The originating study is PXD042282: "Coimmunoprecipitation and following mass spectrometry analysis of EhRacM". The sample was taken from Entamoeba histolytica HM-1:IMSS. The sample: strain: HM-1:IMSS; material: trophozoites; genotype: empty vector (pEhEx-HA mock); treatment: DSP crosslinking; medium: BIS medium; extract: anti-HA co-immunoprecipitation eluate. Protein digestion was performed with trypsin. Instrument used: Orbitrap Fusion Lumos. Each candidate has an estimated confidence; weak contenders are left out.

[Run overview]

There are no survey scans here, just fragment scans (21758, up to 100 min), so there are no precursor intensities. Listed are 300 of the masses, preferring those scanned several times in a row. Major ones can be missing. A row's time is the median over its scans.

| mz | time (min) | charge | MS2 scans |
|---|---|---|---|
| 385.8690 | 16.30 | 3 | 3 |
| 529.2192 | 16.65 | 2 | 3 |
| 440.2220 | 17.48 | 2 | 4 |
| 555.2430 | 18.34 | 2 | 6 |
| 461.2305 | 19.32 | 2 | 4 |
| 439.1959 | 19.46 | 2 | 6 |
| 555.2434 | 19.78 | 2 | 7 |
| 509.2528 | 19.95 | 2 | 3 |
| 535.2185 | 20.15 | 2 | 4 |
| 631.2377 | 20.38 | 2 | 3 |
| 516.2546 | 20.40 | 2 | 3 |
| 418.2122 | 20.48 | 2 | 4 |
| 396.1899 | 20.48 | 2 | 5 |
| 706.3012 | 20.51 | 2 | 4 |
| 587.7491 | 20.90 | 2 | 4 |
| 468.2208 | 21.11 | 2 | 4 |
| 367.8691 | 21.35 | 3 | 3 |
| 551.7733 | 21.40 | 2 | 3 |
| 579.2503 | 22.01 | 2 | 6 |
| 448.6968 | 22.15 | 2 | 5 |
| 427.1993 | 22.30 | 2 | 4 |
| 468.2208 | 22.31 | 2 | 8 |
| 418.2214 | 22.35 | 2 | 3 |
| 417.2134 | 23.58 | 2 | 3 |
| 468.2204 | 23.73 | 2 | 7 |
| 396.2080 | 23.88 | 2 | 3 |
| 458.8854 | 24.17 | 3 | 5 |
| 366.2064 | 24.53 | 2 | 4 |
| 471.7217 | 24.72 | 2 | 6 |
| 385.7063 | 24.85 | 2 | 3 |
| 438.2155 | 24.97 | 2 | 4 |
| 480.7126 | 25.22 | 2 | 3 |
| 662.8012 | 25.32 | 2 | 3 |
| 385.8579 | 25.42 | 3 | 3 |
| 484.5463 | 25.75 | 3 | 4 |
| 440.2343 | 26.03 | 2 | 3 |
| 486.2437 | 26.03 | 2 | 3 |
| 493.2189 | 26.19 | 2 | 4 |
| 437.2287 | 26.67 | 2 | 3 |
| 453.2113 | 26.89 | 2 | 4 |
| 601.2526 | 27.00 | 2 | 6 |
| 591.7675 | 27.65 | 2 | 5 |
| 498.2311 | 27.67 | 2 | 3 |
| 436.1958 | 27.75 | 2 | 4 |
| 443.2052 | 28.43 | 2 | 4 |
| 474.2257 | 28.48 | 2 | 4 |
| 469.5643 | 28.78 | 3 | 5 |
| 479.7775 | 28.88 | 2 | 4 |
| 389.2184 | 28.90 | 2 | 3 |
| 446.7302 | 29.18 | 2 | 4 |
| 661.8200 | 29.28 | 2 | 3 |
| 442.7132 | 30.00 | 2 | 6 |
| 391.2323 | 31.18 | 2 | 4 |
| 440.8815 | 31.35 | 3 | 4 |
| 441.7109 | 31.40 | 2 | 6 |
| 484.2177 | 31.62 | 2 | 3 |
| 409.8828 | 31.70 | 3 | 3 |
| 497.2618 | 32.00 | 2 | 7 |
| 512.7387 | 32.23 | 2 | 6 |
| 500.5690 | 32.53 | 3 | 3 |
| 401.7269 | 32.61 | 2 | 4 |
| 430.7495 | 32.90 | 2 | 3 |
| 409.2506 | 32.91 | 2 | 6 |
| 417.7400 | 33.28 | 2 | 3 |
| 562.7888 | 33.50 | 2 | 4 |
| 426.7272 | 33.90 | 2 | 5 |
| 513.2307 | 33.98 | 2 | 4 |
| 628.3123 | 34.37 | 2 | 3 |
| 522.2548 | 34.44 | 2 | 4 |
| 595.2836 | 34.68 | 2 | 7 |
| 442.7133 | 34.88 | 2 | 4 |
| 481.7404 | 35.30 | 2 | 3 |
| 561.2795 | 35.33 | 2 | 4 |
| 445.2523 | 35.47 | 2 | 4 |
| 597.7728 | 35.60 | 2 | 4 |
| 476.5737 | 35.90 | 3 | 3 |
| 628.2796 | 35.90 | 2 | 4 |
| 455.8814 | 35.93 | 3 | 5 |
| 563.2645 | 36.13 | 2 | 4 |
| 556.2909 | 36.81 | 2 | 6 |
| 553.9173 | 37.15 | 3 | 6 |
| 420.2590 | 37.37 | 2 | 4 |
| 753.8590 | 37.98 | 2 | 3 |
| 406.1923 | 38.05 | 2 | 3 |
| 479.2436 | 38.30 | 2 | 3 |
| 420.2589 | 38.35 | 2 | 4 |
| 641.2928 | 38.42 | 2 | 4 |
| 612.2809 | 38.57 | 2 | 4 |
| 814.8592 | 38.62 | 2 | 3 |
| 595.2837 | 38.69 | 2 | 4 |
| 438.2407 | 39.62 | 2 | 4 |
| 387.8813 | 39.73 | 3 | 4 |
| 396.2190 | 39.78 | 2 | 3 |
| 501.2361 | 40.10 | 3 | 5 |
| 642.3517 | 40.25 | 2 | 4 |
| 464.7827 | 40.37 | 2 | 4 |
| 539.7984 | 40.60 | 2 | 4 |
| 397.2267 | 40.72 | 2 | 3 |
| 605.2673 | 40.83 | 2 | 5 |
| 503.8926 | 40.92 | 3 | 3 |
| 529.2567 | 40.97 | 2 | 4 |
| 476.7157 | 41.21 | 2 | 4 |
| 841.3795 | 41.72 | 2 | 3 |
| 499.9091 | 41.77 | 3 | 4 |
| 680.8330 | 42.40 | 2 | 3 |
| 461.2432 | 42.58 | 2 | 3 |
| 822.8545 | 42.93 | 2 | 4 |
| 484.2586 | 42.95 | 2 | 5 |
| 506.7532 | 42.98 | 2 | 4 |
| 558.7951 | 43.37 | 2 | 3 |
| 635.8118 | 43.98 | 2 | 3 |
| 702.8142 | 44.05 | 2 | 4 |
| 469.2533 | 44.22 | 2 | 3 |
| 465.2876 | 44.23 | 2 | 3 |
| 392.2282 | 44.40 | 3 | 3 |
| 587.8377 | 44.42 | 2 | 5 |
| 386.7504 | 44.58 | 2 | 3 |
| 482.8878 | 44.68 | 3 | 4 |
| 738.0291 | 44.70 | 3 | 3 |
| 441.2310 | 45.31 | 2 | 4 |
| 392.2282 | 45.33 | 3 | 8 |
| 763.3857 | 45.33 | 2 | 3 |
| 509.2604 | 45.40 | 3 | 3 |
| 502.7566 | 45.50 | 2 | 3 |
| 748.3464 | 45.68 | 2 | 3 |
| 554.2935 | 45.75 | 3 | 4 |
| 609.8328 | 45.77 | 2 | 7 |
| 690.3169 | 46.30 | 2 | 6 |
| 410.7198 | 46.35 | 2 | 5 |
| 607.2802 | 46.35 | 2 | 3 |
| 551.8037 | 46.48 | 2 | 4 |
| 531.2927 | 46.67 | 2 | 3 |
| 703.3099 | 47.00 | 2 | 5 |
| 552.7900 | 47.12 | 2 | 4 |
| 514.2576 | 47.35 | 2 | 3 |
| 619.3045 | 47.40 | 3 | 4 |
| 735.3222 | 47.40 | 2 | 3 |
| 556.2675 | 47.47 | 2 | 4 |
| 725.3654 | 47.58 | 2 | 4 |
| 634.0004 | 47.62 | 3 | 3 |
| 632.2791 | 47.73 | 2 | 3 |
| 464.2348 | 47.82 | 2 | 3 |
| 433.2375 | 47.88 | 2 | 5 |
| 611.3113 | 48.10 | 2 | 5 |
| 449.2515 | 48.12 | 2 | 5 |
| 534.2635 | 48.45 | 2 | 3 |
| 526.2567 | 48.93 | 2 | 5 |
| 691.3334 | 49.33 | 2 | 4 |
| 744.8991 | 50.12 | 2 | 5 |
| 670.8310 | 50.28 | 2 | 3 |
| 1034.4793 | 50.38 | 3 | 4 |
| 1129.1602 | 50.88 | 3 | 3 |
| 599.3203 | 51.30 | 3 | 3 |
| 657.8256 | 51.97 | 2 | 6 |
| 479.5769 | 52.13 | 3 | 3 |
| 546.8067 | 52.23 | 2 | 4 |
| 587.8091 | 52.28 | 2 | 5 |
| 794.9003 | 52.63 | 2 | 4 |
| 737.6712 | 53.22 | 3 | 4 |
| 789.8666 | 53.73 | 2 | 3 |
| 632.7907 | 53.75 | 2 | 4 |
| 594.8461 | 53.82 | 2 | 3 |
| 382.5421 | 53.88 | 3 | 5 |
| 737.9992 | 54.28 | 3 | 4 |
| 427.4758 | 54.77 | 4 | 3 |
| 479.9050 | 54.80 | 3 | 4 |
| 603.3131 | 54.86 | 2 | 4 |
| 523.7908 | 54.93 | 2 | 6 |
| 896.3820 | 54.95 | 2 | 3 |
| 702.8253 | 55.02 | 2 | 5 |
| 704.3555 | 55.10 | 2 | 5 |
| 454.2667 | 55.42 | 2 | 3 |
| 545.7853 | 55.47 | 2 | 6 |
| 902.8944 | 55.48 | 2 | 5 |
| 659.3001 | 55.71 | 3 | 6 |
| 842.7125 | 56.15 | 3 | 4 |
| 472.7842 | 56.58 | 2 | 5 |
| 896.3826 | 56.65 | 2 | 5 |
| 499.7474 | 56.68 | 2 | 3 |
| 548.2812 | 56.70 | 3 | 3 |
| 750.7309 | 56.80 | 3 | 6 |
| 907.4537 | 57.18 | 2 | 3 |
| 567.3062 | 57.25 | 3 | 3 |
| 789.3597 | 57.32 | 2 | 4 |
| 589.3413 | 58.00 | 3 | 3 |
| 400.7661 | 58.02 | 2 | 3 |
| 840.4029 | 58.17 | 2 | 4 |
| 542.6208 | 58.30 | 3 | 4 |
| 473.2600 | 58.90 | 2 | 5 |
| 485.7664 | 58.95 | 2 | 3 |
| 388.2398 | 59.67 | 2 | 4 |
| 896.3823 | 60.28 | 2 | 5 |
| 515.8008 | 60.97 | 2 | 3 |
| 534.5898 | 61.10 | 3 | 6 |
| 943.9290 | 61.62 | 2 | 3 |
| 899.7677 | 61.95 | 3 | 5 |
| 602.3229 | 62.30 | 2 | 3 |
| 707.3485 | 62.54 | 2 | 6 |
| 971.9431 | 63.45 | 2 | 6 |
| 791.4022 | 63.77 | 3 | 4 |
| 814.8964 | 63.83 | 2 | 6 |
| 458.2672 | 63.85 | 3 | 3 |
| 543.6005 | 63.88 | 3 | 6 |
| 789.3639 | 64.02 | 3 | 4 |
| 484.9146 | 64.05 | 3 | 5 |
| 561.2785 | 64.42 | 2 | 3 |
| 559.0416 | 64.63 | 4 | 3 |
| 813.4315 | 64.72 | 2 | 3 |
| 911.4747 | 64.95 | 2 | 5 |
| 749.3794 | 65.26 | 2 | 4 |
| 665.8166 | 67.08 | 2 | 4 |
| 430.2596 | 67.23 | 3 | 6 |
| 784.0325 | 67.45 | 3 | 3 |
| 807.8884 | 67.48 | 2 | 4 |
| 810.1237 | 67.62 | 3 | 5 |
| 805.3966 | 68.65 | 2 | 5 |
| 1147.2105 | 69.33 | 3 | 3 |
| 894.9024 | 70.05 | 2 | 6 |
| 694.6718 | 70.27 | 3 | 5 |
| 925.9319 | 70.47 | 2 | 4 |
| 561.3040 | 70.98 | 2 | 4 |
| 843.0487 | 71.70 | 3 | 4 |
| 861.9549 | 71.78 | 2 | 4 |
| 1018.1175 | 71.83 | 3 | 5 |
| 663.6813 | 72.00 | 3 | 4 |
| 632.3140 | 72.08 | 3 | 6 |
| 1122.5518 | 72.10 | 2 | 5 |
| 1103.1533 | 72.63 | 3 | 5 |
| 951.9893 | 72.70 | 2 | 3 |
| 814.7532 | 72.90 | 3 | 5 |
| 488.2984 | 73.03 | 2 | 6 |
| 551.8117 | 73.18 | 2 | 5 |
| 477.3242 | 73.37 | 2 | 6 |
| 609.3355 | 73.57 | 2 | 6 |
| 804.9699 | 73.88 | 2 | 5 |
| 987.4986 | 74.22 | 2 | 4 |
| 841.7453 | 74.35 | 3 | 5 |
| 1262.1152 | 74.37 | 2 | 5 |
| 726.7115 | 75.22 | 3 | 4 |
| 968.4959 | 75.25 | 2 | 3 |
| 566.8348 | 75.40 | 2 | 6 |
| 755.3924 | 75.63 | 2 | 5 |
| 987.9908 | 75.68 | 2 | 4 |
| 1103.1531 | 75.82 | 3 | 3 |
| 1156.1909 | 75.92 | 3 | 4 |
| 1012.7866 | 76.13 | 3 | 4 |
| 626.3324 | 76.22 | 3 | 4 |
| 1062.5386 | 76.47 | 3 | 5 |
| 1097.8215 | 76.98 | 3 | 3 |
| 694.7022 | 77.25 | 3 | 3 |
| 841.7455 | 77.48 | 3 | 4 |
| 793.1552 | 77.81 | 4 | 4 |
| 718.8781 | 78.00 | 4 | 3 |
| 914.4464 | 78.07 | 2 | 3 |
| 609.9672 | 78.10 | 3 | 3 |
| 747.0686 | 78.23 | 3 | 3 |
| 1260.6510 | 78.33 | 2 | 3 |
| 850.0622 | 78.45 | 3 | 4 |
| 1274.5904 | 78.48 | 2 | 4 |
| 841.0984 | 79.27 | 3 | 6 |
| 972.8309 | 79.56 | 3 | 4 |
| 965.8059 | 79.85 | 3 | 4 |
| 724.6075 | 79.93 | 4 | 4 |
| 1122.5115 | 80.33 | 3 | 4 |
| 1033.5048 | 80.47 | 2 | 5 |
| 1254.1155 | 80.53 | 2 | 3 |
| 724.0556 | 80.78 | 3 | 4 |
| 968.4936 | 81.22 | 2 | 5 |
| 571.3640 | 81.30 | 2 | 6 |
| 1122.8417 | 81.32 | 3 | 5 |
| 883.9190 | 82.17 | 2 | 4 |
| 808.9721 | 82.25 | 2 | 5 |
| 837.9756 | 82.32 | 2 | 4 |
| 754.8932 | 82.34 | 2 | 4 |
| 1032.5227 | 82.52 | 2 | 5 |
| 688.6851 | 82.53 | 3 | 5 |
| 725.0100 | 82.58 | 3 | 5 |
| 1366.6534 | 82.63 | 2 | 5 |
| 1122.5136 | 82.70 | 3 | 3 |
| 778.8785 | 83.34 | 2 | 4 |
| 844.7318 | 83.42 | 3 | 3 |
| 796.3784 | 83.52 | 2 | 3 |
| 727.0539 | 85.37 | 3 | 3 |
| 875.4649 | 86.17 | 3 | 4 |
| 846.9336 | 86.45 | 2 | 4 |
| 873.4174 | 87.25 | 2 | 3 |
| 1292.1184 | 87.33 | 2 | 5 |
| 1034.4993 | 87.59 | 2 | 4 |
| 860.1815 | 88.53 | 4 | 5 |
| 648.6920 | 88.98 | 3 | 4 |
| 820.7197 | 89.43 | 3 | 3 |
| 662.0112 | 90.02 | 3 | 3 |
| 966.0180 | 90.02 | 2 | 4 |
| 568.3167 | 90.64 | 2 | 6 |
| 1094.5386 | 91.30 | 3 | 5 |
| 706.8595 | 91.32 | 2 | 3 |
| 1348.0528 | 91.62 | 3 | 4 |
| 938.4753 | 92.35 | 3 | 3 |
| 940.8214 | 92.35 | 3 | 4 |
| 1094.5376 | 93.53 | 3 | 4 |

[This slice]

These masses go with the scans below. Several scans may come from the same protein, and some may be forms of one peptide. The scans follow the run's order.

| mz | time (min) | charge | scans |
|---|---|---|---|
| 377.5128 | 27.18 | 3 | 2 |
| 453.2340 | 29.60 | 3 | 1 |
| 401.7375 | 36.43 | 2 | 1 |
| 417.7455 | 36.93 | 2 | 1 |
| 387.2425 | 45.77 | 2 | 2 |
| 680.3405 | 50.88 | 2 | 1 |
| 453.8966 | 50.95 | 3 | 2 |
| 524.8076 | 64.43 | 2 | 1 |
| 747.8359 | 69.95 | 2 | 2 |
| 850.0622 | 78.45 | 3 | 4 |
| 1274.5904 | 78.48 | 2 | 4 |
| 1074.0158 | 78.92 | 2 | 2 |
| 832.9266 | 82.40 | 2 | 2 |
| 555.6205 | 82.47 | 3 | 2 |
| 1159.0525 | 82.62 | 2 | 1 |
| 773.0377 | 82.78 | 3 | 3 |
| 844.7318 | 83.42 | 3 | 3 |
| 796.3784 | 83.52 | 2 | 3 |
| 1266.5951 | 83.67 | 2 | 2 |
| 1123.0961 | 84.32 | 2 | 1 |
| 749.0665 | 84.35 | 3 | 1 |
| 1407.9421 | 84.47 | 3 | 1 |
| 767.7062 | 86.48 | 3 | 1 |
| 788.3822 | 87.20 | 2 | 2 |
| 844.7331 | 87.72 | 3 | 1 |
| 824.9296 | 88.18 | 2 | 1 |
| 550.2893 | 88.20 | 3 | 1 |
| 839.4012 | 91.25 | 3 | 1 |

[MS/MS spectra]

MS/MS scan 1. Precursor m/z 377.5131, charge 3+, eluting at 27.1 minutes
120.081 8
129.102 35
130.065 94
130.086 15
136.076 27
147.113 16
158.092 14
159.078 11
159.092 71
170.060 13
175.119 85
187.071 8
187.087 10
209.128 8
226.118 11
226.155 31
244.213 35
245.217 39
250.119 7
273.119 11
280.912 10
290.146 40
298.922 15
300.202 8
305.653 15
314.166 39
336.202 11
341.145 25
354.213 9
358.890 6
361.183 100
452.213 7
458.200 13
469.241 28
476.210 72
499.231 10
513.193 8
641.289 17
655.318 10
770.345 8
Proposed sequence: KPQDWDADR [firm]
What each peak is:
mz,ion
361.183,y3
175.119,y1
476.210,y4
159.092,imm. W
290.146,y2
226.155,b2
469.241,b4
341.145,int(PQD)
158.092,y1-17
458.200,y4-18
273.119,y2-17
226.118,b4-18^2
336.202,b3-18
159.078,int(DA-28)
655.318,b5
354.213,b3
209.128,b2-17
770.345,b6
187.071,int(DA)
452.213,b4-17

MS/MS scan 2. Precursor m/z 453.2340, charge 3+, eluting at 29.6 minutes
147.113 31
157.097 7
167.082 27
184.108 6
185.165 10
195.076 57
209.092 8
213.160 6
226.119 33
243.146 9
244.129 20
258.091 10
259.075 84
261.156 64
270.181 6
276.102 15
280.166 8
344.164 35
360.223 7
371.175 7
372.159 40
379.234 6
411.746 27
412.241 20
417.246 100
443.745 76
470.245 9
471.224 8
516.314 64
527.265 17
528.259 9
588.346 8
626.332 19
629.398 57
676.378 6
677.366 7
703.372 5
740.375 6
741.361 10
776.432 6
Proposed sequence: unassigned
Part of the spectrum fits: QM(ox)IVGVNK (2+, m/z 452.75): y1 147.113, y2 261.156, b2 276.102, y3 360.223, y4 417.246, y5 516.314, y6 629.398, y7 776.432

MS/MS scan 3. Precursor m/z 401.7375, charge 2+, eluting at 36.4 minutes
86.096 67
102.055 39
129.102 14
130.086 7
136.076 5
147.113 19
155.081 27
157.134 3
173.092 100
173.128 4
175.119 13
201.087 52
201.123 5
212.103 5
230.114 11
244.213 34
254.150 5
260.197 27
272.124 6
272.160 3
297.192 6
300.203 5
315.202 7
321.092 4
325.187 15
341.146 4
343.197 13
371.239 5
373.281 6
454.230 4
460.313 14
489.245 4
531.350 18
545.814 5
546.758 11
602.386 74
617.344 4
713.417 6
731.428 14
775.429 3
Proposed sequence: AEAASILK [firm]
What each peak is:
mz,ion
173.092,a2
602.386,y6
86.096,imm. L/I
201.087,b2
102.055,imm. E
260.197,y2
147.113,y1
531.350,y5
460.313,y4
129.102,y1-18
731.428,y7
343.197,int(AASI)
230.114,int(AAS)
130.086,y1-17
373.281,y3
713.417,y7-18
272.124,b3
254.150,int(ASI-18)
201.123,int(SI)
212.103,int(AAS-18)
173.128,int(SI-28)
272.160,int(ASI)

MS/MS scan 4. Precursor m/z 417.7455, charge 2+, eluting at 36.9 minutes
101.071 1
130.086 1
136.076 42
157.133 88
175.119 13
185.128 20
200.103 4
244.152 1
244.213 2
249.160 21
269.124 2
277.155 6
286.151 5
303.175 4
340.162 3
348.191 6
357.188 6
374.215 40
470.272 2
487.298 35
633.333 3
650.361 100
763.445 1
Proposed sequence: AIYIAQR [firm]
What each peak is:
mz,ion
650.361,y5
157.133,a2
136.076,imm. Y
374.215,y3
487.298,y4
249.160,int(IY-28)
185.128,b2
175.119,y1
277.155,int(IY)
357.188,y3-17
348.191,b3
286.151,y2-17
200.103,int(AQ)
303.175,y2
633.333,y5-17
470.272,y4-17
763.445,y6
101.071,imm. Q
244.152,y4^2

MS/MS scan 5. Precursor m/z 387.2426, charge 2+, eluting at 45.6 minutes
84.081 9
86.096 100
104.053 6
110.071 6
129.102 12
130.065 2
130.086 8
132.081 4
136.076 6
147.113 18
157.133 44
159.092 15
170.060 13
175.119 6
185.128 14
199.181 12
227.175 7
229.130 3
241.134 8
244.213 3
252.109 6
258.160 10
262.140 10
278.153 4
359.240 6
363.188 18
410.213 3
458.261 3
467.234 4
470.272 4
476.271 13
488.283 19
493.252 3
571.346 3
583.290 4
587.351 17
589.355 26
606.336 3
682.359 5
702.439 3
Proposed sequence: ALLLTDK [firm]
What each peak is:
mz,ion
86.096,imm. L/I
157.133,a2
589.355,y5
363.188,y3
147.113,y1
185.128,b2
476.271,y4
199.181,int(LL-28)
129.102,y1-18
262.140,y2
84.081,imm. K-17
130.086,y1-17
227.175,int(LL)
702.439,y6
571.346,y5-18
458.261,y4-18

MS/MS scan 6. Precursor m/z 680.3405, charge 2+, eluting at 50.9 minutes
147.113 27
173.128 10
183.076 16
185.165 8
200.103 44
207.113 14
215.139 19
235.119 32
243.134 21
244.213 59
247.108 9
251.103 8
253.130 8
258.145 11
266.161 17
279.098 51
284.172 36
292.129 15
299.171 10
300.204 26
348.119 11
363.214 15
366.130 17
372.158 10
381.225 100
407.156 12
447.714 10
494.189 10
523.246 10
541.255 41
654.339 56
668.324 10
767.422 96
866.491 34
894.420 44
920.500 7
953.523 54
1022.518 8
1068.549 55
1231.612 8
Proposed sequence: GAYDSVLLC(cam)PHK [firm]
What each peak is:
mz,ion
381.225,y3
767.422,y6
654.339,y5
1068.549,y9
953.523,y8
279.098,int(YD)
541.255,y4
284.172,y2
866.491,y7
235.119,int(PH)
147.113,y1
266.161,y2-18
366.130,int(YDS)
363.214,y3-18
292.129,b3
407.156,b4
348.119,int(YDS-18)
494.189,b5
523.246,y4-18
251.103,int(YD-28)
1231.612,y10
Another precursor seems to contribute: AQVALKEYLKPEYTQEK (3+, m/z 680.03): b2 200.103, b3 299.171, y5 668.324, y7 894.420, y8 1022.518

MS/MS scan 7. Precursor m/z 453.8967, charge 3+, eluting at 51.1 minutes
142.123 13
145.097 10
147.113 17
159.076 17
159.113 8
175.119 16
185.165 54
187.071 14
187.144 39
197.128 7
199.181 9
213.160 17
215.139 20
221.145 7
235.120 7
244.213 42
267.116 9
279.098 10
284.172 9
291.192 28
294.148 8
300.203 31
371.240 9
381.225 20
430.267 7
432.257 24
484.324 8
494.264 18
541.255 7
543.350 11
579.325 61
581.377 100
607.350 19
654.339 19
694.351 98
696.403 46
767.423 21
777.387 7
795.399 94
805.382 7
The same neutral mass as scan 6, at another charge and at about the same time. Recurring here: that scan's y1, y2, y3, y4, y5 and y6.
Proposed sequence: GAYDSVLLC(cam)PHK [good]
What each peak is:
mz,ion
767.423,y6
381.225,y3
654.339,y5
147.113,y1
284.172,y2
541.255,y4
Another precursor seems to contribute: LTDFGISR (2+, m/z 454.75): y1 175.119, b2 215.139, y4 432.257, y5 579.325, y6 694.351, y7 795.399

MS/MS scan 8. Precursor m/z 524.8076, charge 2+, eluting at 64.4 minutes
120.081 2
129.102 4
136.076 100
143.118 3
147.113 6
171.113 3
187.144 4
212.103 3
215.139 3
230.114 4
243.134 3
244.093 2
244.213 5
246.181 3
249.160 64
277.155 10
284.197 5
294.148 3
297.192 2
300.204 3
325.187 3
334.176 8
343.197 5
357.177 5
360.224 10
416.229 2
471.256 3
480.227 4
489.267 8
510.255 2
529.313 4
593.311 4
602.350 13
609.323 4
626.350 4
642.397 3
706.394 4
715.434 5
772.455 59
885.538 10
Proposed sequence: YLGLLENVK [firm]
What each peak is:
mz,ion
136.076,imm. Y
249.160,a2
772.455,y7
602.350,y5
360.224,y3
277.155,b2
885.538,y8
489.267,y4
334.176,b3
147.113,y1
357.177,int(LEN)
284.197,int(LGL)
715.434,y6
343.197,y3-17
129.102,y1-18
246.181,y2
243.134,int(LE)
471.256,y4-18
171.113,int(LG)
215.139,int(LE-28)
143.118,int(LG-28)
244.093,int(EN)

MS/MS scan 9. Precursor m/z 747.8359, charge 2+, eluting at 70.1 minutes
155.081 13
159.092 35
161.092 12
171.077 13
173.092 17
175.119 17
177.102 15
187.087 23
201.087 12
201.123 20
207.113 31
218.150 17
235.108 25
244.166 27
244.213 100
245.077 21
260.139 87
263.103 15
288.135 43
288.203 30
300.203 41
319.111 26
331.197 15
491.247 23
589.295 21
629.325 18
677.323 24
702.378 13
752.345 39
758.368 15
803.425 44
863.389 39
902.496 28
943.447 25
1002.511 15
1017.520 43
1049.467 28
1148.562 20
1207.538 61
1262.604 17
Proposed sequence: TWGTWGEWTGDAK [firm]
What each peak is:
mz,ion
260.139,a2
1207.538,y11
288.135,b2
863.389,y8
159.092,imm. W
1049.467,y9
677.323,y6
491.247,y5
201.123,y2-17
218.150,y2

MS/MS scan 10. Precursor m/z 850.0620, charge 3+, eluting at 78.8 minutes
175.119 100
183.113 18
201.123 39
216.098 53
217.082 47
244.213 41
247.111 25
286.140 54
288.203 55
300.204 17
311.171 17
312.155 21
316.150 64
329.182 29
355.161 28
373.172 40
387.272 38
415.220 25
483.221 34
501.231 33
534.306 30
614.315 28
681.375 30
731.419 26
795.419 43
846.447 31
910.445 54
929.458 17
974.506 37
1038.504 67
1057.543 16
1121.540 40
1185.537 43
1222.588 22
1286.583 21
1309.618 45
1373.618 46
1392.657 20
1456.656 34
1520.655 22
Proposed sequence: GDLSQISEVVMSTM(diox)QDNFM(ox)VIR [good]
What each peak is:
mz,ion
175.119,y1
1038.504,y8
316.150,int(DLS)
288.203,y2
286.140,b3
910.445,y7
216.098,int(SQ)
217.082,int(SE)
795.419,y6
373.172,b4
201.123,int(LS)
387.272,y3
974.506,y8-64
1456.656,y12-64
483.221,b5-18
501.231,b5
846.447,y7-64
534.306,y4
681.375,y5
329.182,int(LSQ)
614.315,b6
355.161,b4-18
731.419,y6-64
247.111,int(M(ox)V)
415.220,int(SEVV)
1520.655,y12
183.113,int(LS-18)
311.171,int(LSQ-18)
929.458,b9

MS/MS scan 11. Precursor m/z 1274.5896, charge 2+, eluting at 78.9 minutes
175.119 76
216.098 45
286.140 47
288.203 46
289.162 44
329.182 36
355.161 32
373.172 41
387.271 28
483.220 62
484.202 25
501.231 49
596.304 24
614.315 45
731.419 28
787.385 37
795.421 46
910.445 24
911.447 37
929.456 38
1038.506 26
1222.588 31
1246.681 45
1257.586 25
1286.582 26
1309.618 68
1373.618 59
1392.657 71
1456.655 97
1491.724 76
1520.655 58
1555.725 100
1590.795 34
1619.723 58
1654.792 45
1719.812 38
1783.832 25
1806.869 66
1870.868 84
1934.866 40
The same neutral mass as scan 10, in a different charge state and at about the same time. Shared peaks include scan 10's b9, y1, y2, y3, y6, y7, y8 and y12.
Proposed sequence: GDLSQISEVVMSTM(diox)QDNFM(ox)VIR [fair]; or GDLSQISEVVM(diox)STMQDNFM(ox)VIR [speculative]
The fragments leave the site open.
What each peak is for the first candidate:
mz,ion
1555.725,y13-64
1456.655,y12-64
1870.868,y16-64
175.119,y1
483.220,b5-18
1619.723,y13
1520.655,y12
501.231,b5
286.140,b3
795.421,y6
288.203,y2
216.098,int(SQ)
1654.792,y14-64
614.315,b6
373.172,b4
1934.866,y16
929.456,b9
911.447,b9-18
329.182,int(LSQ)
355.161,b4-18
387.271,y3
731.419,y6-64
1038.506,y8
1783.832,y15-64
484.202,b5-17
596.304,b6-18
910.445,y7

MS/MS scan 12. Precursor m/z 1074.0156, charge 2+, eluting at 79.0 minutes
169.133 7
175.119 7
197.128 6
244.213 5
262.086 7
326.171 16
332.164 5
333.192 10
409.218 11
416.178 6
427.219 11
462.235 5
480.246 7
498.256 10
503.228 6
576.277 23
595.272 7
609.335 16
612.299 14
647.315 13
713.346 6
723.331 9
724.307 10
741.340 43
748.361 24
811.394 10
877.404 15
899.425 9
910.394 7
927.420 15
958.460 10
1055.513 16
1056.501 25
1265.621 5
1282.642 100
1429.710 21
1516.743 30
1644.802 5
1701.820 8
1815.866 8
Proposed sequence: ALM(ox)NGQSFPINFSDSISFR [firm]
What each peak is:
mz,ion
1282.642,y11
1516.743,y13
1429.710,y12
609.335,y5
409.218,y3
811.394,y7
958.460,y8
899.425,y16-18^2
1815.866,y16
1701.820,y15
262.086,int(M(ox)N)
175.119,y1
503.228,b5
332.164,b3
1644.802,y14
1265.621,y11-17
462.235,int(INFS)

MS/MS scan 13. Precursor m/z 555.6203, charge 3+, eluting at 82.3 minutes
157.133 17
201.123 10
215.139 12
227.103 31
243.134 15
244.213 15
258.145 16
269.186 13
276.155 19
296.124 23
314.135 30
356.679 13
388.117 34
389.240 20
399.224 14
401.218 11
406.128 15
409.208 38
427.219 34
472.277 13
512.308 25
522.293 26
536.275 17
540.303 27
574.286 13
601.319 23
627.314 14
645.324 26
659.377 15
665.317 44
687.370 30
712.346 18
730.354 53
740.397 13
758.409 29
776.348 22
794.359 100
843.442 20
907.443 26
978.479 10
Proposed sequence: LPESIFAIEEM(ox)LEK [firm]
What each peak is:
mz,ion
794.359,y6
665.317,y5
409.208,b4-18
388.117,int(EEM(ox)-18)
427.219,b4
227.103,int(PE)
314.135,int(PES)
687.370,b6
758.409,b7
540.303,b5
907.443,y7
522.293,b5-18
645.324,int(PESIFA)
512.308,a5
296.124,int(PES-18)
601.319,y5-64
776.348,y6-18
389.240,y3
843.442,y7-64
276.155,y2
536.275,y4
258.145,y2-18
243.134,int(IE)
406.128,int(EEM(ox))
659.377,a6
399.224,a4
574.286,int(PESIF)
740.397,b7-18
472.277,y4-64
215.139,int(IE-28)
978.479,y8
201.123,int(SI)

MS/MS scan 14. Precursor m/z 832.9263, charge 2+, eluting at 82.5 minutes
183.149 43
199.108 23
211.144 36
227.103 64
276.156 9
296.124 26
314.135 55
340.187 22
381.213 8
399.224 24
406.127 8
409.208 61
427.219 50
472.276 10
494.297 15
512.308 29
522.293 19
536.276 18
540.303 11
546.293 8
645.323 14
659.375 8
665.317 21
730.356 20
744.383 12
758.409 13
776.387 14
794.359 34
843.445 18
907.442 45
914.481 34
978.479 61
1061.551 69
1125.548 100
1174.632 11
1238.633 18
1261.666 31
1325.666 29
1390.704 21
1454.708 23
Same neutral mass as scan 13, at another charge and at about the same time. Recurring here: that scan's b5, b7, y2, y4, y5, y6, y7 and y8.
Proposed sequence: LPESIFAIEEM(ox)LEK [firm]
What each peak is:
mz,ion
1125.548,y9
1061.551,y9-64
227.103,int(PE)
409.208,b4-18
978.479,y8
314.135,int(PES)
427.219,b4
907.442,y7
183.149,a2
211.144,b2
914.481,y8-64
794.359,y6
1261.666,y11-64
512.308,a5
1325.666,y11
296.124,int(PES-18)
399.224,a4
199.108,int(PE-28)
1454.708,y12
340.187,b3
1390.704,y12-64
665.317,y5
730.356,y6-64
522.293,b5-18
843.445,y7-64
536.276,y4
1238.633,y10
645.323,int(PESIFA)
776.387,y13^2
758.409,b7
744.383,y13-64^2
1174.632,y10-64
540.303,b5
472.276,y4-64
276.156,y2
406.127,int(EEM(ox))

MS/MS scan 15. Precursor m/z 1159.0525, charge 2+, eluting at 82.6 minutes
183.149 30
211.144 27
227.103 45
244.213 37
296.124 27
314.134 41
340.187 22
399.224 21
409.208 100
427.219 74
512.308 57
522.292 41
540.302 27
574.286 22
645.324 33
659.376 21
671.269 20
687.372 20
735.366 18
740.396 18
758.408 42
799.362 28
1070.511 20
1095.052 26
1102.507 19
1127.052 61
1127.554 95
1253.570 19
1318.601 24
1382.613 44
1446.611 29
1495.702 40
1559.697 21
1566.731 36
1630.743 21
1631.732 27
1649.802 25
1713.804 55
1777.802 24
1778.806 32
Against scan 13, the neutral mass is about 652.25 Da heavier. The peaks in common include that scan's b4, b5, b6 and b7. Moved by the same mass: that scan's y6 to 1446.611 (y11 here), y7 to 1559.697 (y12 here), y8 to 1630.743 (y13 here).
Proposed sequence: LPESIFAIEEM(ox)LEKM(ox)DFDK [firm]
What each peak is:
mz,ion
409.208,y3
1127.554,prec-64^2 isotope
427.219,b4
1127.052,prec-64^2
512.308,a5
1713.804,y14-64
227.103,int(PE)
1382.613,y11-64
758.408,b7
522.292,b5-18
314.134,int(PES)
1495.702,y12-64
1566.731,y13-64
645.324,int(PESIFA)
1778.806,y14 isotope
183.149,a2
1446.611,y11
799.362,y6
211.144,b2
540.302,b5
296.124,int(PES-18)
1777.802,y14
574.286,int(PESIF)
340.187,b3
659.376,a6
1559.697,y12
1630.743,y13
399.224,a4
687.372,b6
1070.511,y18-64^2
671.269,y5
1253.570,y10-64
1102.507,y18^2
735.366,y6-64
740.396,b7-18

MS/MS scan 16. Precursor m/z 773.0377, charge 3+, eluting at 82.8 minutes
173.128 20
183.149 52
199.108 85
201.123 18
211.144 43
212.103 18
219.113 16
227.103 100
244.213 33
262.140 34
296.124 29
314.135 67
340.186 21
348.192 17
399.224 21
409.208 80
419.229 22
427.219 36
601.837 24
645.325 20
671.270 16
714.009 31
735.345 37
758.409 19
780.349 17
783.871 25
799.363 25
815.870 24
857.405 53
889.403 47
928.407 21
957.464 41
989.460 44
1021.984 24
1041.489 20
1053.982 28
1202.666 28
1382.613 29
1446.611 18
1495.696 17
The same neutral mass as scan 15, in a different charge state and at about the same time. The peaks in common include scan 15's b2, b3, b4, b7, y3, y5, y6 and y11.
Proposed sequence: LPESIFAIEEM(ox)LEKM(ox)DFDK [firm]
What each peak is:
mz,ion
227.103,int(PE)
199.108,int(PE-28)
409.208,y3
314.135,int(PES)
857.405,y14-64^2
183.149,a2
889.403,y14^2
989.460,y16^2
211.144,b2
957.464,y16-64^2
735.345,y18^3
427.219,b4
262.140,y2
1382.613,y11-64
296.124,int(PES-18)
1053.982,y17^2
783.871,y13-64^2
799.363,y6
1021.984,y17-64^2
815.870,y13^2
419.229,int(SIFA)
928.407,y7
340.186,b3
399.224,a4
645.325,int(PESIFA)
1041.489,y8
173.128,int(SI-28)
758.409,b7
1446.611,y11
201.123,int(SI)
348.192,int(SIF)
780.349,y12^2
1495.696,y12-64
671.270,y5
219.113,int(FA)

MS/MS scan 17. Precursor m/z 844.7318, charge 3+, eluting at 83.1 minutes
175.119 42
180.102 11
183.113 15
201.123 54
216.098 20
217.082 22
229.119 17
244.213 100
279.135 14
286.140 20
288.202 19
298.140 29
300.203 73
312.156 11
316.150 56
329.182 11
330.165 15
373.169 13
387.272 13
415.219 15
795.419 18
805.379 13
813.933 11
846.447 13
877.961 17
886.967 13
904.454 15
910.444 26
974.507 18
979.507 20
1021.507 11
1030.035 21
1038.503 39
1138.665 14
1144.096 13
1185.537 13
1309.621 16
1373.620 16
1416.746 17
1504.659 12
Relative to scan 10, this peptide measures about 15.99 Da lighter. Shared peaks include that scan's b3, b4, y1, y2, y3, y6, y7 and y8. Shifted by that mass: scan 10's y12 to 1504.659.
Proposed sequence: GDLSQISEVVMSTM(ox)QDNFM(ox)VIR [firm]
What each peak is:
mz,ion
316.150,int(DLS)
175.119,y1
1038.503,y8
298.140,int(DLS-18)
910.444,y7
286.140,b3
288.202,y2
795.419,y6
974.507,y8-64
1309.621,y11-64
1373.620,y11
330.165,int(ISE)
415.219,int(SEVV)
846.447,y7-64
373.169,b4
387.272,y3
1185.537,y9
1504.659,y12
329.182,int(LSQ)
312.156,int(ISE-18)

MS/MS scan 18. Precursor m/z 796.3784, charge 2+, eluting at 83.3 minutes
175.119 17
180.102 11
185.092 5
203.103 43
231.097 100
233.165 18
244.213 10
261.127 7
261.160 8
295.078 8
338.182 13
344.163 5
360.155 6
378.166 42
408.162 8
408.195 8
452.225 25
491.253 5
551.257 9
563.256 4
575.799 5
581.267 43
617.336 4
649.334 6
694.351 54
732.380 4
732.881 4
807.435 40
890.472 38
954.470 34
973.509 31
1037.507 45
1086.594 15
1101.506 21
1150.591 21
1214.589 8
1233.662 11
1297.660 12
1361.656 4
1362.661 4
Proposed sequence: TEFLM(ox)M(ox)LLENYR [firm]
What each peak is:
mz,ion
231.097,b2
694.351,y5
1037.507,y8-64
581.267,y4
203.103,a2
378.166,b3
807.435,y6
890.472,y7-64
954.470,y7
452.225,y3
1101.506,y8
1150.591,y9-64
233.165,int(FL-28)
175.119,y1
338.182,y2
1297.660,y10-64
551.257,y8^2
295.078,int(M(ox)M(ox))
1214.589,y9
408.195,int(FLM(ox))
261.160,int(FL)
408.162,int(LM(ox)M(ox))
261.127,int(LM(ox))
360.155,b3-18
491.253,b4
1362.661,y10 isotope
1361.656,y10
563.256,y4-18

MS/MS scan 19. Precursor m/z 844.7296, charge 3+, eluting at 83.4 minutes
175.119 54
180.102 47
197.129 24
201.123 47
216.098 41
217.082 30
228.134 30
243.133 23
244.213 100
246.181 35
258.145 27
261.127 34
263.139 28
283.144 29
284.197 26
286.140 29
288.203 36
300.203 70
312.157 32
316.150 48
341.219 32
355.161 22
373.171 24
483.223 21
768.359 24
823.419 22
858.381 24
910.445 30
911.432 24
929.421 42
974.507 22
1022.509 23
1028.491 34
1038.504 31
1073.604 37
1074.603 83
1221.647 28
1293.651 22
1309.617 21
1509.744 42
Same precursor as scan 17 and at about the same time. The peaks in common include that scan's b3, b4, y1, y2, y7 and y8.
Proposed sequence: GDLSQISEVVMSTM(ox)QDNFM(ox)VIR [fair]; or GDLSQISEVVM(ox)STMQDNFM(ox)VIR [speculative]
The fragments leave the site open.
What each peak is for the first candidate:
mz,ion
175.119,y1
316.150,int(DLS)
288.203,y2
1038.504,y8
910.445,y7
286.140,b3
258.145,a3
373.171,b4
355.161,b4-18
974.507,y8-64
483.223,b5-18
1309.617,y11-64
Another precursor seems to contribute: LGEETEAAGAVLM(ox)VNTYVTDVENKGEEYVVK (4+, m/z 844.16): y2 246.181, y7 823.419, b9 858.381, b10 929.421, b11 1028.491, y13 1509.744

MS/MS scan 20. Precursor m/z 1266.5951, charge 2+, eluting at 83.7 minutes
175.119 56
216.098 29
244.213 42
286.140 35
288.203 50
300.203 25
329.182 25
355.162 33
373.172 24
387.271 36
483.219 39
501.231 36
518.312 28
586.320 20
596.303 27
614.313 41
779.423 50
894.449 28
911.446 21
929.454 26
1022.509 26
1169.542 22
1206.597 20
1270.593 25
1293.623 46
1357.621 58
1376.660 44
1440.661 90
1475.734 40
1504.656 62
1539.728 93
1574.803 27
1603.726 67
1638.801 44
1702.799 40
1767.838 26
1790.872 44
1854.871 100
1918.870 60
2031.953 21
Same neutral mass as scan 17, in a different charge state. A modification may sit on another residue here, which would move the fragments between the two sites. Recurring here: that scan's b3, b4, y1, y2, y3 and y12.
Proposed sequence: GDLSQISEVVM(ox)STM(ox)QDNFMVIR [firm]
What each peak is:
mz,ion
1854.871,y16-64
1539.728,y13-64
1440.661,y12-64
1603.726,y13
1504.656,y12
1918.870,y16
1357.621,y11
175.119,y1
288.203,y2
779.423,y6
1293.623,y11-64
1638.801,y14-64
614.313,b6
1702.799,y14
483.219,b5-18
501.231,b5
387.271,y3
286.140,b3
355.162,b4-18
216.098,int(SQ)
894.449,y7
518.312,y4
596.303,b6-18
929.454,b9
1767.838,y15-64
1022.509,y8
329.182,int(LSQ)
1270.593,y10
373.172,b4
1169.542,y9
2031.953,y17
911.446,b9-18
1206.597,y10-64
586.320,a6

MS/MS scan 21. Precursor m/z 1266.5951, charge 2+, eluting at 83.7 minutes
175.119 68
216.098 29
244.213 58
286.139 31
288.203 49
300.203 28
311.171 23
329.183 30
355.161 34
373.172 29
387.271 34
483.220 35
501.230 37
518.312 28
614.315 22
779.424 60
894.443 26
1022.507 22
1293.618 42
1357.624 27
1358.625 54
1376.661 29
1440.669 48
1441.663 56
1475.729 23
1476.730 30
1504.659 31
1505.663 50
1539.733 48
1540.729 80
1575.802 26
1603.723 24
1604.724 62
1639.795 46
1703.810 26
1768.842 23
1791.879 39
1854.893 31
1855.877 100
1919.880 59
The same precursor as scan 20 and at about the same time. Shared peaks include that scan's y3, y4, y6, y7, y8, y11, y12 and y13.
Proposed sequence: GDLSQISEVVM(ox)STM(ox)QDNFMVIR [firm]
What each peak is:
mz,ion
1540.729,y13-64 isotope
175.119,y1
779.424,y6
1441.663,y12-64 isotope
1505.663,y12 isotope
288.203,y2
1539.733,y13-64
1440.669,y12-64
1293.618,y11-64
501.230,b5
483.220,b5-18
387.271,y3
355.161,b4-18
1504.659,y12
286.139,b3
329.183,int(LSQ)
373.172,b4
518.312,y4
1357.624,y11
894.443,y7
1603.723,y13
311.171,int(LSQ-18)
614.315,b6
1022.507,y8

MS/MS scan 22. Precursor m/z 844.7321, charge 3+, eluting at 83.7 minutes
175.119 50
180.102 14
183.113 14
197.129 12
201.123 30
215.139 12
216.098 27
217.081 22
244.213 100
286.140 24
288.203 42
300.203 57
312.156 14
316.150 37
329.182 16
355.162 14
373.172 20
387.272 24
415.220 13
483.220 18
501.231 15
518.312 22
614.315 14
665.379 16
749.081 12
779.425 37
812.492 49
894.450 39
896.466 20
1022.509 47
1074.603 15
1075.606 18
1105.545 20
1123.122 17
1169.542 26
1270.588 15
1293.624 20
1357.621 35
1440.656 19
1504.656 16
Same precursor as scan 17. A modification may sit on another residue here, which would move the fragments between the two sites. Shared peaks include scan 17's b3, b4, y1, y2, y3 and y12.
Proposed sequence: GDLSQISEVVM(ox)STM(ox)QDNFMVIR [firm]
What each peak is:
mz,ion
175.119,y1
1022.509,y8
288.203,y2
894.450,y7
316.150,int(DLS)
779.425,y6
1357.621,y11
201.123,int(LS)
216.098,int(SQ)
1169.542,y9
286.140,b3
387.272,y3
217.081,int(SE)
518.312,y4
1105.545,y9-64
373.172,b4
1293.624,y11-64
1440.656,y12-64
483.220,b5-18
329.182,int(LSQ)
1504.656,y12
665.379,y5
501.231,b5
1270.588,y10
614.315,b6
355.162,b4-18
183.113,int(LS-18)
415.220,int(SEVV)

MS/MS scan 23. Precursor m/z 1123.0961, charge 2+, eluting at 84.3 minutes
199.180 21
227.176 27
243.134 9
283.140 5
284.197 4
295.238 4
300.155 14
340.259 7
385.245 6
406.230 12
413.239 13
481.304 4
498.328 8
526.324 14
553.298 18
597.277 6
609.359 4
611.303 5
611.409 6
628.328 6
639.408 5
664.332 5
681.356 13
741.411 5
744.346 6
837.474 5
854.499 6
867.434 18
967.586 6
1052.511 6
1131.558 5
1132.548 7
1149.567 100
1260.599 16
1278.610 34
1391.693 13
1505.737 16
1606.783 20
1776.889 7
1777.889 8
Proposed sequence: LILEGLTNIEPGQWQFGTTK [firm]
What each peak is:
mz,ion
1149.567,y10
1278.610,y11
227.176,b2
199.180,a2
1606.783,y14
553.298,y5
867.434,y7
1260.599,y11-18
1505.737,y13
300.155,int(LEG)
526.324,b5
681.356,y6
413.239,int(ILEG)
1391.693,y12
406.230,y4
243.134,int(LE)
1777.889,y16 isotope
498.328,a5
1132.548,y10-17
340.259,b3
1776.889,y16
854.499,b8
611.409,a6
597.277,int(PGQWQ)
967.586,b9
1052.511,y9
744.346,int(PGQWQF)
1131.558,y10-18
664.332,y6-17
639.408,b6
837.474,b8-17
283.140,int(PGQ)

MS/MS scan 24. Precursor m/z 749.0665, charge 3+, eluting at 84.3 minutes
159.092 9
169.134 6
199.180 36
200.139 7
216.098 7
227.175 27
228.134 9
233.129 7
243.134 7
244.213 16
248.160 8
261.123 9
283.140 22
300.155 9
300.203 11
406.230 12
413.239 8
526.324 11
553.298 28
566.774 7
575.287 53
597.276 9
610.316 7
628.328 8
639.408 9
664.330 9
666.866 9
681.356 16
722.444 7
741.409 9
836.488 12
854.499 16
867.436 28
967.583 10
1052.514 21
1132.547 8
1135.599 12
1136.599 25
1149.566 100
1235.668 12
The same neutral mass as scan 23, in a different charge state and at about the same time. The peaks in common include scan 23's b8, b9, y4, y5, y6, y7, y9 and y10.
Proposed sequence: LILEGLTNIEPGQWQFGTTK [firm]
What each peak is:
mz,ion
1149.566,y10
575.287,y10^2
199.180,a2
867.436,y7
553.298,y5
227.175,b2
283.140,int(PGQ)
1052.514,y9
681.356,y6
854.499,b8
836.488,b8-18
406.230,y4
526.324,b5
967.583,b9
639.408,b6
159.092,imm. W
664.330,y6-17
228.134,int(NI)
597.276,int(PGQWQ)
300.155,int(LEG)
413.239,int(ILEG)
248.160,y2
1132.547,y10-17
566.774,y10-17^2
722.444,b7-18
200.139,int(NI-28)
243.134,int(LE)
216.098,int(TN)

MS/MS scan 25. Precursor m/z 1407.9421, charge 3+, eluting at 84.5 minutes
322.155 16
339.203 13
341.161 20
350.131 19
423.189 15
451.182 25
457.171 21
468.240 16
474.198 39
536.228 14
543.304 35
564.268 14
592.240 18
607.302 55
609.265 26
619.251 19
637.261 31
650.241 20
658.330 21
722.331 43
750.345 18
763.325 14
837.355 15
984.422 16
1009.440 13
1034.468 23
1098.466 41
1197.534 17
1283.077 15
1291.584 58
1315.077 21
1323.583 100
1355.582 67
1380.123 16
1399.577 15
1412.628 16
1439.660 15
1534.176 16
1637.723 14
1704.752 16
Proposed sequence: WTADYINYENEIPLQEAMEGHM(diox)DELVNFDDWVM(ox)R [speculative]; or WTADYINYENEIPLQEAM(diox)EGHMDELVNFDDWVM(ox)R [speculative]
The fragments leave the site open.
What each peak is for the first candidate:
mz,ion
1323.583,y22-64^2
1355.582,y22^2
607.302,y4
722.331,y5
1098.466,y8
474.198,b4
543.304,y4-64
637.261,b5
609.265,a5
451.182,int(TADY)
1034.468,y8-64
658.330,y5-64
341.161,b3-18
350.131,int(ADY)
619.251,b5-18
750.345,b6
1197.534,y9
322.155,y2
984.422,y7
1439.660,y11
837.355,y6
1399.577,b11
339.203,int(PLQ)
1009.440,b8-18

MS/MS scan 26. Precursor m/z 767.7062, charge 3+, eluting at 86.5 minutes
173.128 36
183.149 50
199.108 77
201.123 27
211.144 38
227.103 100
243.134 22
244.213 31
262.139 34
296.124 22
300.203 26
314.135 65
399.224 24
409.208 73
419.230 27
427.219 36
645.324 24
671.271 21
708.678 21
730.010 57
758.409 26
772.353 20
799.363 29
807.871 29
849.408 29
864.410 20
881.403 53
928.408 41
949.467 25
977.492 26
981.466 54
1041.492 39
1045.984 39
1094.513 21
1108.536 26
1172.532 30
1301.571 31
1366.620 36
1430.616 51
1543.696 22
Compared with scan 15, the neutral mass is about 15.99 Da lighter. Shared peaks include that scan's b2, b4, b7, y3, y5 and y6. Shifted by that mass, divided by the ion's charge: that scan's y11 to 1430.616, y12 to 1543.696, y18^2 to 1094.513.
Proposed sequence: LPESIFAIEEMLEKM(ox)DFDK [firm]
What each peak is:
mz,ion
227.103,int(PE)
199.108,int(PE-28)
409.208,y3
314.135,int(PES)
730.010,y18^3
981.466,y16^2
881.403,y14^2
1430.616,y11
183.149,a2
928.408,y7
1041.492,y8
1045.984,y17^2
211.144,b2
1366.620,y11-64
173.128,int(SI-28)
427.219,b4
262.139,y2
1301.571,y10
1172.532,y9
849.408,y14-64^2
807.871,y13^2
799.363,y6
419.230,int(SIFA)
201.123,int(SI)
758.409,b7
977.492,y8-64
1108.536,y9-64
949.467,y16-64^2
399.224,a4
645.324,int(PESIFA)
296.124,int(PES-18)
1543.696,y12
243.134,int(IE)
1094.513,y18^2
671.271,y5
864.410,y7-64
772.353,y12^2

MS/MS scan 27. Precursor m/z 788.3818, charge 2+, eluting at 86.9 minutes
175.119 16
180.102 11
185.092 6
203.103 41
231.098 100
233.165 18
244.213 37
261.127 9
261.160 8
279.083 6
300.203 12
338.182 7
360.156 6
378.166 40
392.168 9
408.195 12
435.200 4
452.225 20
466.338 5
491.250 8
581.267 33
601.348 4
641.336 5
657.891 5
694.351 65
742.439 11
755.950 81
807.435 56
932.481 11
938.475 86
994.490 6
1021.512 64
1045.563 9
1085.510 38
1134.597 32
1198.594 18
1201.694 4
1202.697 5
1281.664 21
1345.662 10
Relative to scan 18, this peptide measures about 15.99 Da lighter. Shared peaks include that scan's b3, b4, y1, y2, y3, y4, y5 and y6. Moved by the same mass: scan 18's y7 to 938.475, y8 to 1085.510, y9 to 1198.594, y10 to 1345.662.
Proposed sequence: TEFLM(ox)MLLENYR [firm]
What each peak is:
mz,ion
231.098,b2
938.475,y7
694.351,y5
1021.512,y8-64
807.435,y6
203.103,a2
378.166,b3
1085.510,y8
581.267,y4
1134.597,y9-64
1281.664,y10-64
452.225,y3
233.165,int(FL-28)
1198.594,y9
175.119,y1
408.195,int(FLM(ox))
1345.662,y10
261.127,int(LM(ox))
392.168,int(LM(ox)M)
261.160,int(FL)
491.250,b4
338.182,y2
360.156,b3-18
279.083,int(M(ox)M)
435.200,y3-17

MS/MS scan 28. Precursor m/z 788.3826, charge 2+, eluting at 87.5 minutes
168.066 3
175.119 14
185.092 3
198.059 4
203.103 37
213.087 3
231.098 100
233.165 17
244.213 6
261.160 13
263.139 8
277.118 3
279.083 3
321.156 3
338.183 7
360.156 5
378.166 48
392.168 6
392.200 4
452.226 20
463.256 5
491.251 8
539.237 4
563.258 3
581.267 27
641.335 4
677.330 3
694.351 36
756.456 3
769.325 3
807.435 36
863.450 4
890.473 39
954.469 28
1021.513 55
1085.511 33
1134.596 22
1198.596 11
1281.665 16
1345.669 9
The same precursor as scan 27. A modification may sit on another residue here, which would move the fragments between the two sites. Shared peaks include scan 27's y2, y3, y4, y5, y6, y8, y9 and y10.
Proposed sequence: TEFLMM(ox)LLENYR [firm]
What each peak is:
mz,ion
231.098,b2
1021.513,y8-64
378.166,b3
890.473,y7-64
203.103,a2
807.435,y6
694.351,y5
1085.511,y8
954.469,y7
581.267,y4
1134.596,y9-64
452.226,y3
233.165,int(FL-28)
1281.665,y10-64
175.119,y1
261.160,int(FL)
1198.596,y9
1345.669,y10
491.251,b4
338.183,y2
392.168,int(LMM(ox))
360.156,b3-18
463.256,a4
539.237,int(FLMM(ox))
392.200,int(FLM)
279.083,int(MM(ox))
677.330,y5-17
769.325,b6
321.156,y2-17
277.118,int(EF)
563.258,y4-18
213.087,b2-18

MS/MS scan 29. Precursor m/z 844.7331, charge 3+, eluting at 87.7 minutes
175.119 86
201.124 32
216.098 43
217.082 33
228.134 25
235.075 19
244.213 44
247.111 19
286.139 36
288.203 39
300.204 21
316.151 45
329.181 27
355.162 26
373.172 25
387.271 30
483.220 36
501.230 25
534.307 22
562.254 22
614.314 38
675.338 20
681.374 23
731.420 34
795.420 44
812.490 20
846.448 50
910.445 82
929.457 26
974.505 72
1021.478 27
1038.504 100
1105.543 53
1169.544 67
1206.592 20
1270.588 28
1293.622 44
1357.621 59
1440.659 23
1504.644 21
The same neutral mass as scan 20, at another charge, but 4 min later. A modification may sit on another residue here, which would move the fragments between the two sites. Shared peaks include that scan's b6, b9, y1, y2, y3, y9, y10 and y11.
Proposed sequence: GDLSQISEVVM(ox)STMQDNFM(ox)VIR [firm]
What each peak is:
mz,ion
1038.504,y8
175.119,y1
910.445,y7
974.505,y8-64
1169.544,y9
1357.621,y11
1105.543,y9-64
846.448,y7-64
316.151,int(DLS)
795.420,y6
1293.622,y11-64
216.098,int(SQ)
288.203,y2
614.314,b6
286.139,b3
483.220,b5-18
731.420,y6-64
217.082,int(SE)
201.124,int(LS)
387.271,y3
1270.588,y10
1021.478,y8-17
329.181,int(LSQ)
929.457,b9
355.162,b4-18
373.172,b4
501.230,b5
681.374,y5
1440.659,y12-64
534.307,y4
1206.592,y10-64
235.075,int(M(ox)S)
247.111,int(VM(ox))

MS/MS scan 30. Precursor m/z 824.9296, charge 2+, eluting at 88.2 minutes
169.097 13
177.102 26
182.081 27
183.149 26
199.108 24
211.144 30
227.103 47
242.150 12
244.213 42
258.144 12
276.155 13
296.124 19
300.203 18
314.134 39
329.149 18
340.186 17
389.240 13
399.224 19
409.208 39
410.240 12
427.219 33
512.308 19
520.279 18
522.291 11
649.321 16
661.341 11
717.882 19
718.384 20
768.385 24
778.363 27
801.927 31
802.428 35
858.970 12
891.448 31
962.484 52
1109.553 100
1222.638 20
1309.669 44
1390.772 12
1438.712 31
Against scan 14, this peptide measures about 15.99 Da lighter. Recurring here: scan 14's b2, b3, b4 and y2. Shifted by that mass: scan 14's y4 to 520.279, y5 to 649.321, y6 to 778.363, y7 to 891.448, y8 to 962.484.
Proposed sequence: LPESIFAIEEMLEK [firm]
What each peak is:
mz,ion
1109.553,y9
962.484,y8
227.103,int(PE)
1309.669,y11
409.208,b4-18
314.134,int(PES)
427.219,b4
891.448,y7
1438.712,y12
211.144,b2
778.363,y6
183.149,a2
199.108,int(PE-28)
768.385,y13^2
1222.638,y10
296.124,int(PES-18)
399.224,a4
520.279,y4
340.186,b3
649.321,y5
276.155,y2
389.240,y3
258.144,y2-18
522.291,b5-18

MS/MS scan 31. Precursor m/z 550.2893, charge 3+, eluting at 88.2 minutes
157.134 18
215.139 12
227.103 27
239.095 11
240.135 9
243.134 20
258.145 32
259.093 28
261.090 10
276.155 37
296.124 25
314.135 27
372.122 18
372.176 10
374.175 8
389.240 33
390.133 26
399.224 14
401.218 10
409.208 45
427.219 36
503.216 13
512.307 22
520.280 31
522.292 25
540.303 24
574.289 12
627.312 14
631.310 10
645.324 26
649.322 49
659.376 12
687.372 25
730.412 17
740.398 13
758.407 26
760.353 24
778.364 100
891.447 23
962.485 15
The same neutral mass as scan 30, at another charge and at about the same time. Recurring here: that scan's b4, y2, y3, y4, y5, y6, y7 and y8.
Proposed sequence: LPESIFAIEEMLEK [firm]
What each peak is:
mz,ion
778.364,y6
649.322,y5
409.208,b4-18
276.155,y2
427.219,b4
389.240,y3
258.145,y2-18
520.280,y4
259.093,int(EE)
227.103,int(PE)
314.135,int(PES)
390.133,int(EEM)
758.407,b7
645.324,int(PESIFA)
296.124,int(PES-18)
687.372,b6
522.292,b5-18
760.353,y6-18
540.303,b5
891.447,y7
512.307,a5
243.134,int(IE)
372.122,int(EEM-18)
730.412,a7
962.485,y8
399.224,a4
503.216,int(IEEM)
740.398,b7-18
659.376,a6
215.139,int(IE-28)
574.289,int(PESIF)
631.310,y5-18
261.090,int(EM)
372.176,int(IEE)
374.175,int(EML)

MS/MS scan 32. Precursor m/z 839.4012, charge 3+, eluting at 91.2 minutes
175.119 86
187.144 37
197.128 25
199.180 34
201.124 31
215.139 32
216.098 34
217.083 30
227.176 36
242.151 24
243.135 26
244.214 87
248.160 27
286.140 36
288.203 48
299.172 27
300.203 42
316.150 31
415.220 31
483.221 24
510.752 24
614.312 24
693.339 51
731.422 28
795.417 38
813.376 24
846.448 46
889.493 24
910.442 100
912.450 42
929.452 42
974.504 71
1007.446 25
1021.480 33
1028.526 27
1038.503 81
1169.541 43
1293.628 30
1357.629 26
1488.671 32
Against scan 17, this peptide measures about 15.99 Da lighter. Recurring here: that scan's b3, y1, y2, y6, y7 and y8. Moved by the same mass: scan 17's y9 to 1169.541, y11 to 1357.629, y12 to 1488.671.
Proposed sequence: GDLSQISEVVMSTMQDNFM(ox)VIR [firm]
What each peak is:
mz,ion
910.442,y7
175.119,y1
1038.503,y8
974.504,y8-64
288.203,y2
846.448,y7-64
1169.541,y9
929.452,b9
795.417,y6
286.140,b3
216.098,int(SQ)
1021.480,y8-17
1488.671,y12
316.150,int(DLS)
415.220,int(SEVV)
201.124,int(LS)
1293.628,y11-64
217.083,int(SE)
731.422,y6-64
1028.526,b10
1357.629,y11
510.752,y8-18^2
483.221,b5-18
242.151,int(QI)
614.312,b6

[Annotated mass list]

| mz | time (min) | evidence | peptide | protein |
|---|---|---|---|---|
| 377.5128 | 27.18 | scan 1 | KPQDWDADR | Unconventional myosin IB (C4LUC7) |
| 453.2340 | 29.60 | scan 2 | unlabelled | - |
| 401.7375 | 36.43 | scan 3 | AEAASILK | Unconventional myosin IB (C4LUC7) |
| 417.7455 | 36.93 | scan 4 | AIYIAQR | Unconventional myosin IB (C4LUC7) |
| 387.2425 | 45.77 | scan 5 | ALLLTDK | Unconventional myosin IB (C4LUC7) |
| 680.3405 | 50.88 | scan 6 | GAYDSVLLC(cam)PHK | Unconventional myosin IB (C4LUC7) |
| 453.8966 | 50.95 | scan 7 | GAYDSVLLC(cam)PHK | Unconventional myosin IB (C4LUC7) |
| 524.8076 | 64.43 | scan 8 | YLGLLENVK | Unconventional myosin IB (C4LUC7) |
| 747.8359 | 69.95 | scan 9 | TWGTWGEWTGDAK | Unconventional myosin IB (C4LUC7) |
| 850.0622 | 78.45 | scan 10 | GDLSQISEVVMSTM(diox)QDNFM(ox)VIR | Unconventional myosin IB (C4LUC7) |
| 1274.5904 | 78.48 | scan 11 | GDLSQISEVVMSTM(diox)QDNFM(ox)VIR (site uncertain) | Unconventional myosin IB (C4LUC7) |
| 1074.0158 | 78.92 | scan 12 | ALM(ox)NGQSFPINFSDSISFR | Unconventional myosin IB (C4LUC7) |
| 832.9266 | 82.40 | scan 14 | LPESIFAIEEM(ox)LEK | Unconventional myosin IB (C4LUC7) |
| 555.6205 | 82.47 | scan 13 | LPESIFAIEEM(ox)LEK | Unconventional myosin IB (C4LUC7) |
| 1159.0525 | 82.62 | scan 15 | LPESIFAIEEM(ox)LEKM(ox)DFDK | Unconventional myosin IB (C4LUC7) |
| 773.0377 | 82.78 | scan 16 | LPESIFAIEEM(ox)LEKM(ox)DFDK | Unconventional myosin IB (C4LUC7) |
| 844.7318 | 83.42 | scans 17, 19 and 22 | GDLSQISEVVM(ox)STM(ox)QDNFMVIR | Unconventional myosin IB (C4LUC7) |
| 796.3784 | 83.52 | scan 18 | TEFLM(ox)M(ox)LLENYR | Unconventional myosin IB (C4LUC7) |
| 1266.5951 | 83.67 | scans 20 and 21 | GDLSQISEVVM(ox)STM(ox)QDNFMVIR | Unconventional myosin IB (C4LUC7) |
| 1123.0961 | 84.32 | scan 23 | LILEGLTNIEPGQWQFGTTK | Unconventional myosin IB (C4LUC7) |
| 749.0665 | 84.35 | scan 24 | LILEGLTNIEPGQWQFGTTK | Unconventional myosin IB (C4LUC7) |
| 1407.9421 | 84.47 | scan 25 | WTADYINYENEIPLQEAMEGHM(diox)DELVNFDDWVM(ox)R (only a guess) | Unconventional myosin IB (C4LUC7), if the peptide is right |
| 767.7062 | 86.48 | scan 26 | LPESIFAIEEMLEKM(ox)DFDK | Unconventional myosin IB (C4LUC7) |
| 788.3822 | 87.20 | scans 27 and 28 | TEFLMM(ox)LLENYR | Unconventional myosin IB (C4LUC7) |
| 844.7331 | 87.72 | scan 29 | GDLSQISEVVM(ox)STMQDNFM(ox)VIR | Unconventional myosin IB (C4LUC7) |
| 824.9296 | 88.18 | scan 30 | LPESIFAIEEMLEK | Unconventional myosin IB (C4LUC7) |
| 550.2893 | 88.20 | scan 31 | LPESIFAIEEMLEK | Unconventional myosin IB (C4LUC7) |
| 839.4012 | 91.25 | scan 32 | GDLSQISEVVMSTMQDNFM(ox)VIR | Unconventional myosin IB (C4LUC7) |

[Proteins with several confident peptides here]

- Scans 1, 3, 4, 5, 6, 7, 8, 9, 10, 11, 12, 13, 14, 15, 16, 17, 18, 19, 20, 21, 22, 23, 24, 26, 27, 28, 29, 30, 31 and 32: 13 peptides of Unconventional myosin IB (EHI_110810, C4LUC7). These scans cover residues 611-619, 626-634, 660-672, 677-696, 701-719, 741-748, 809-822, 837-858 and 861-903 of its 1049 residues. Scan 25 may belong here too.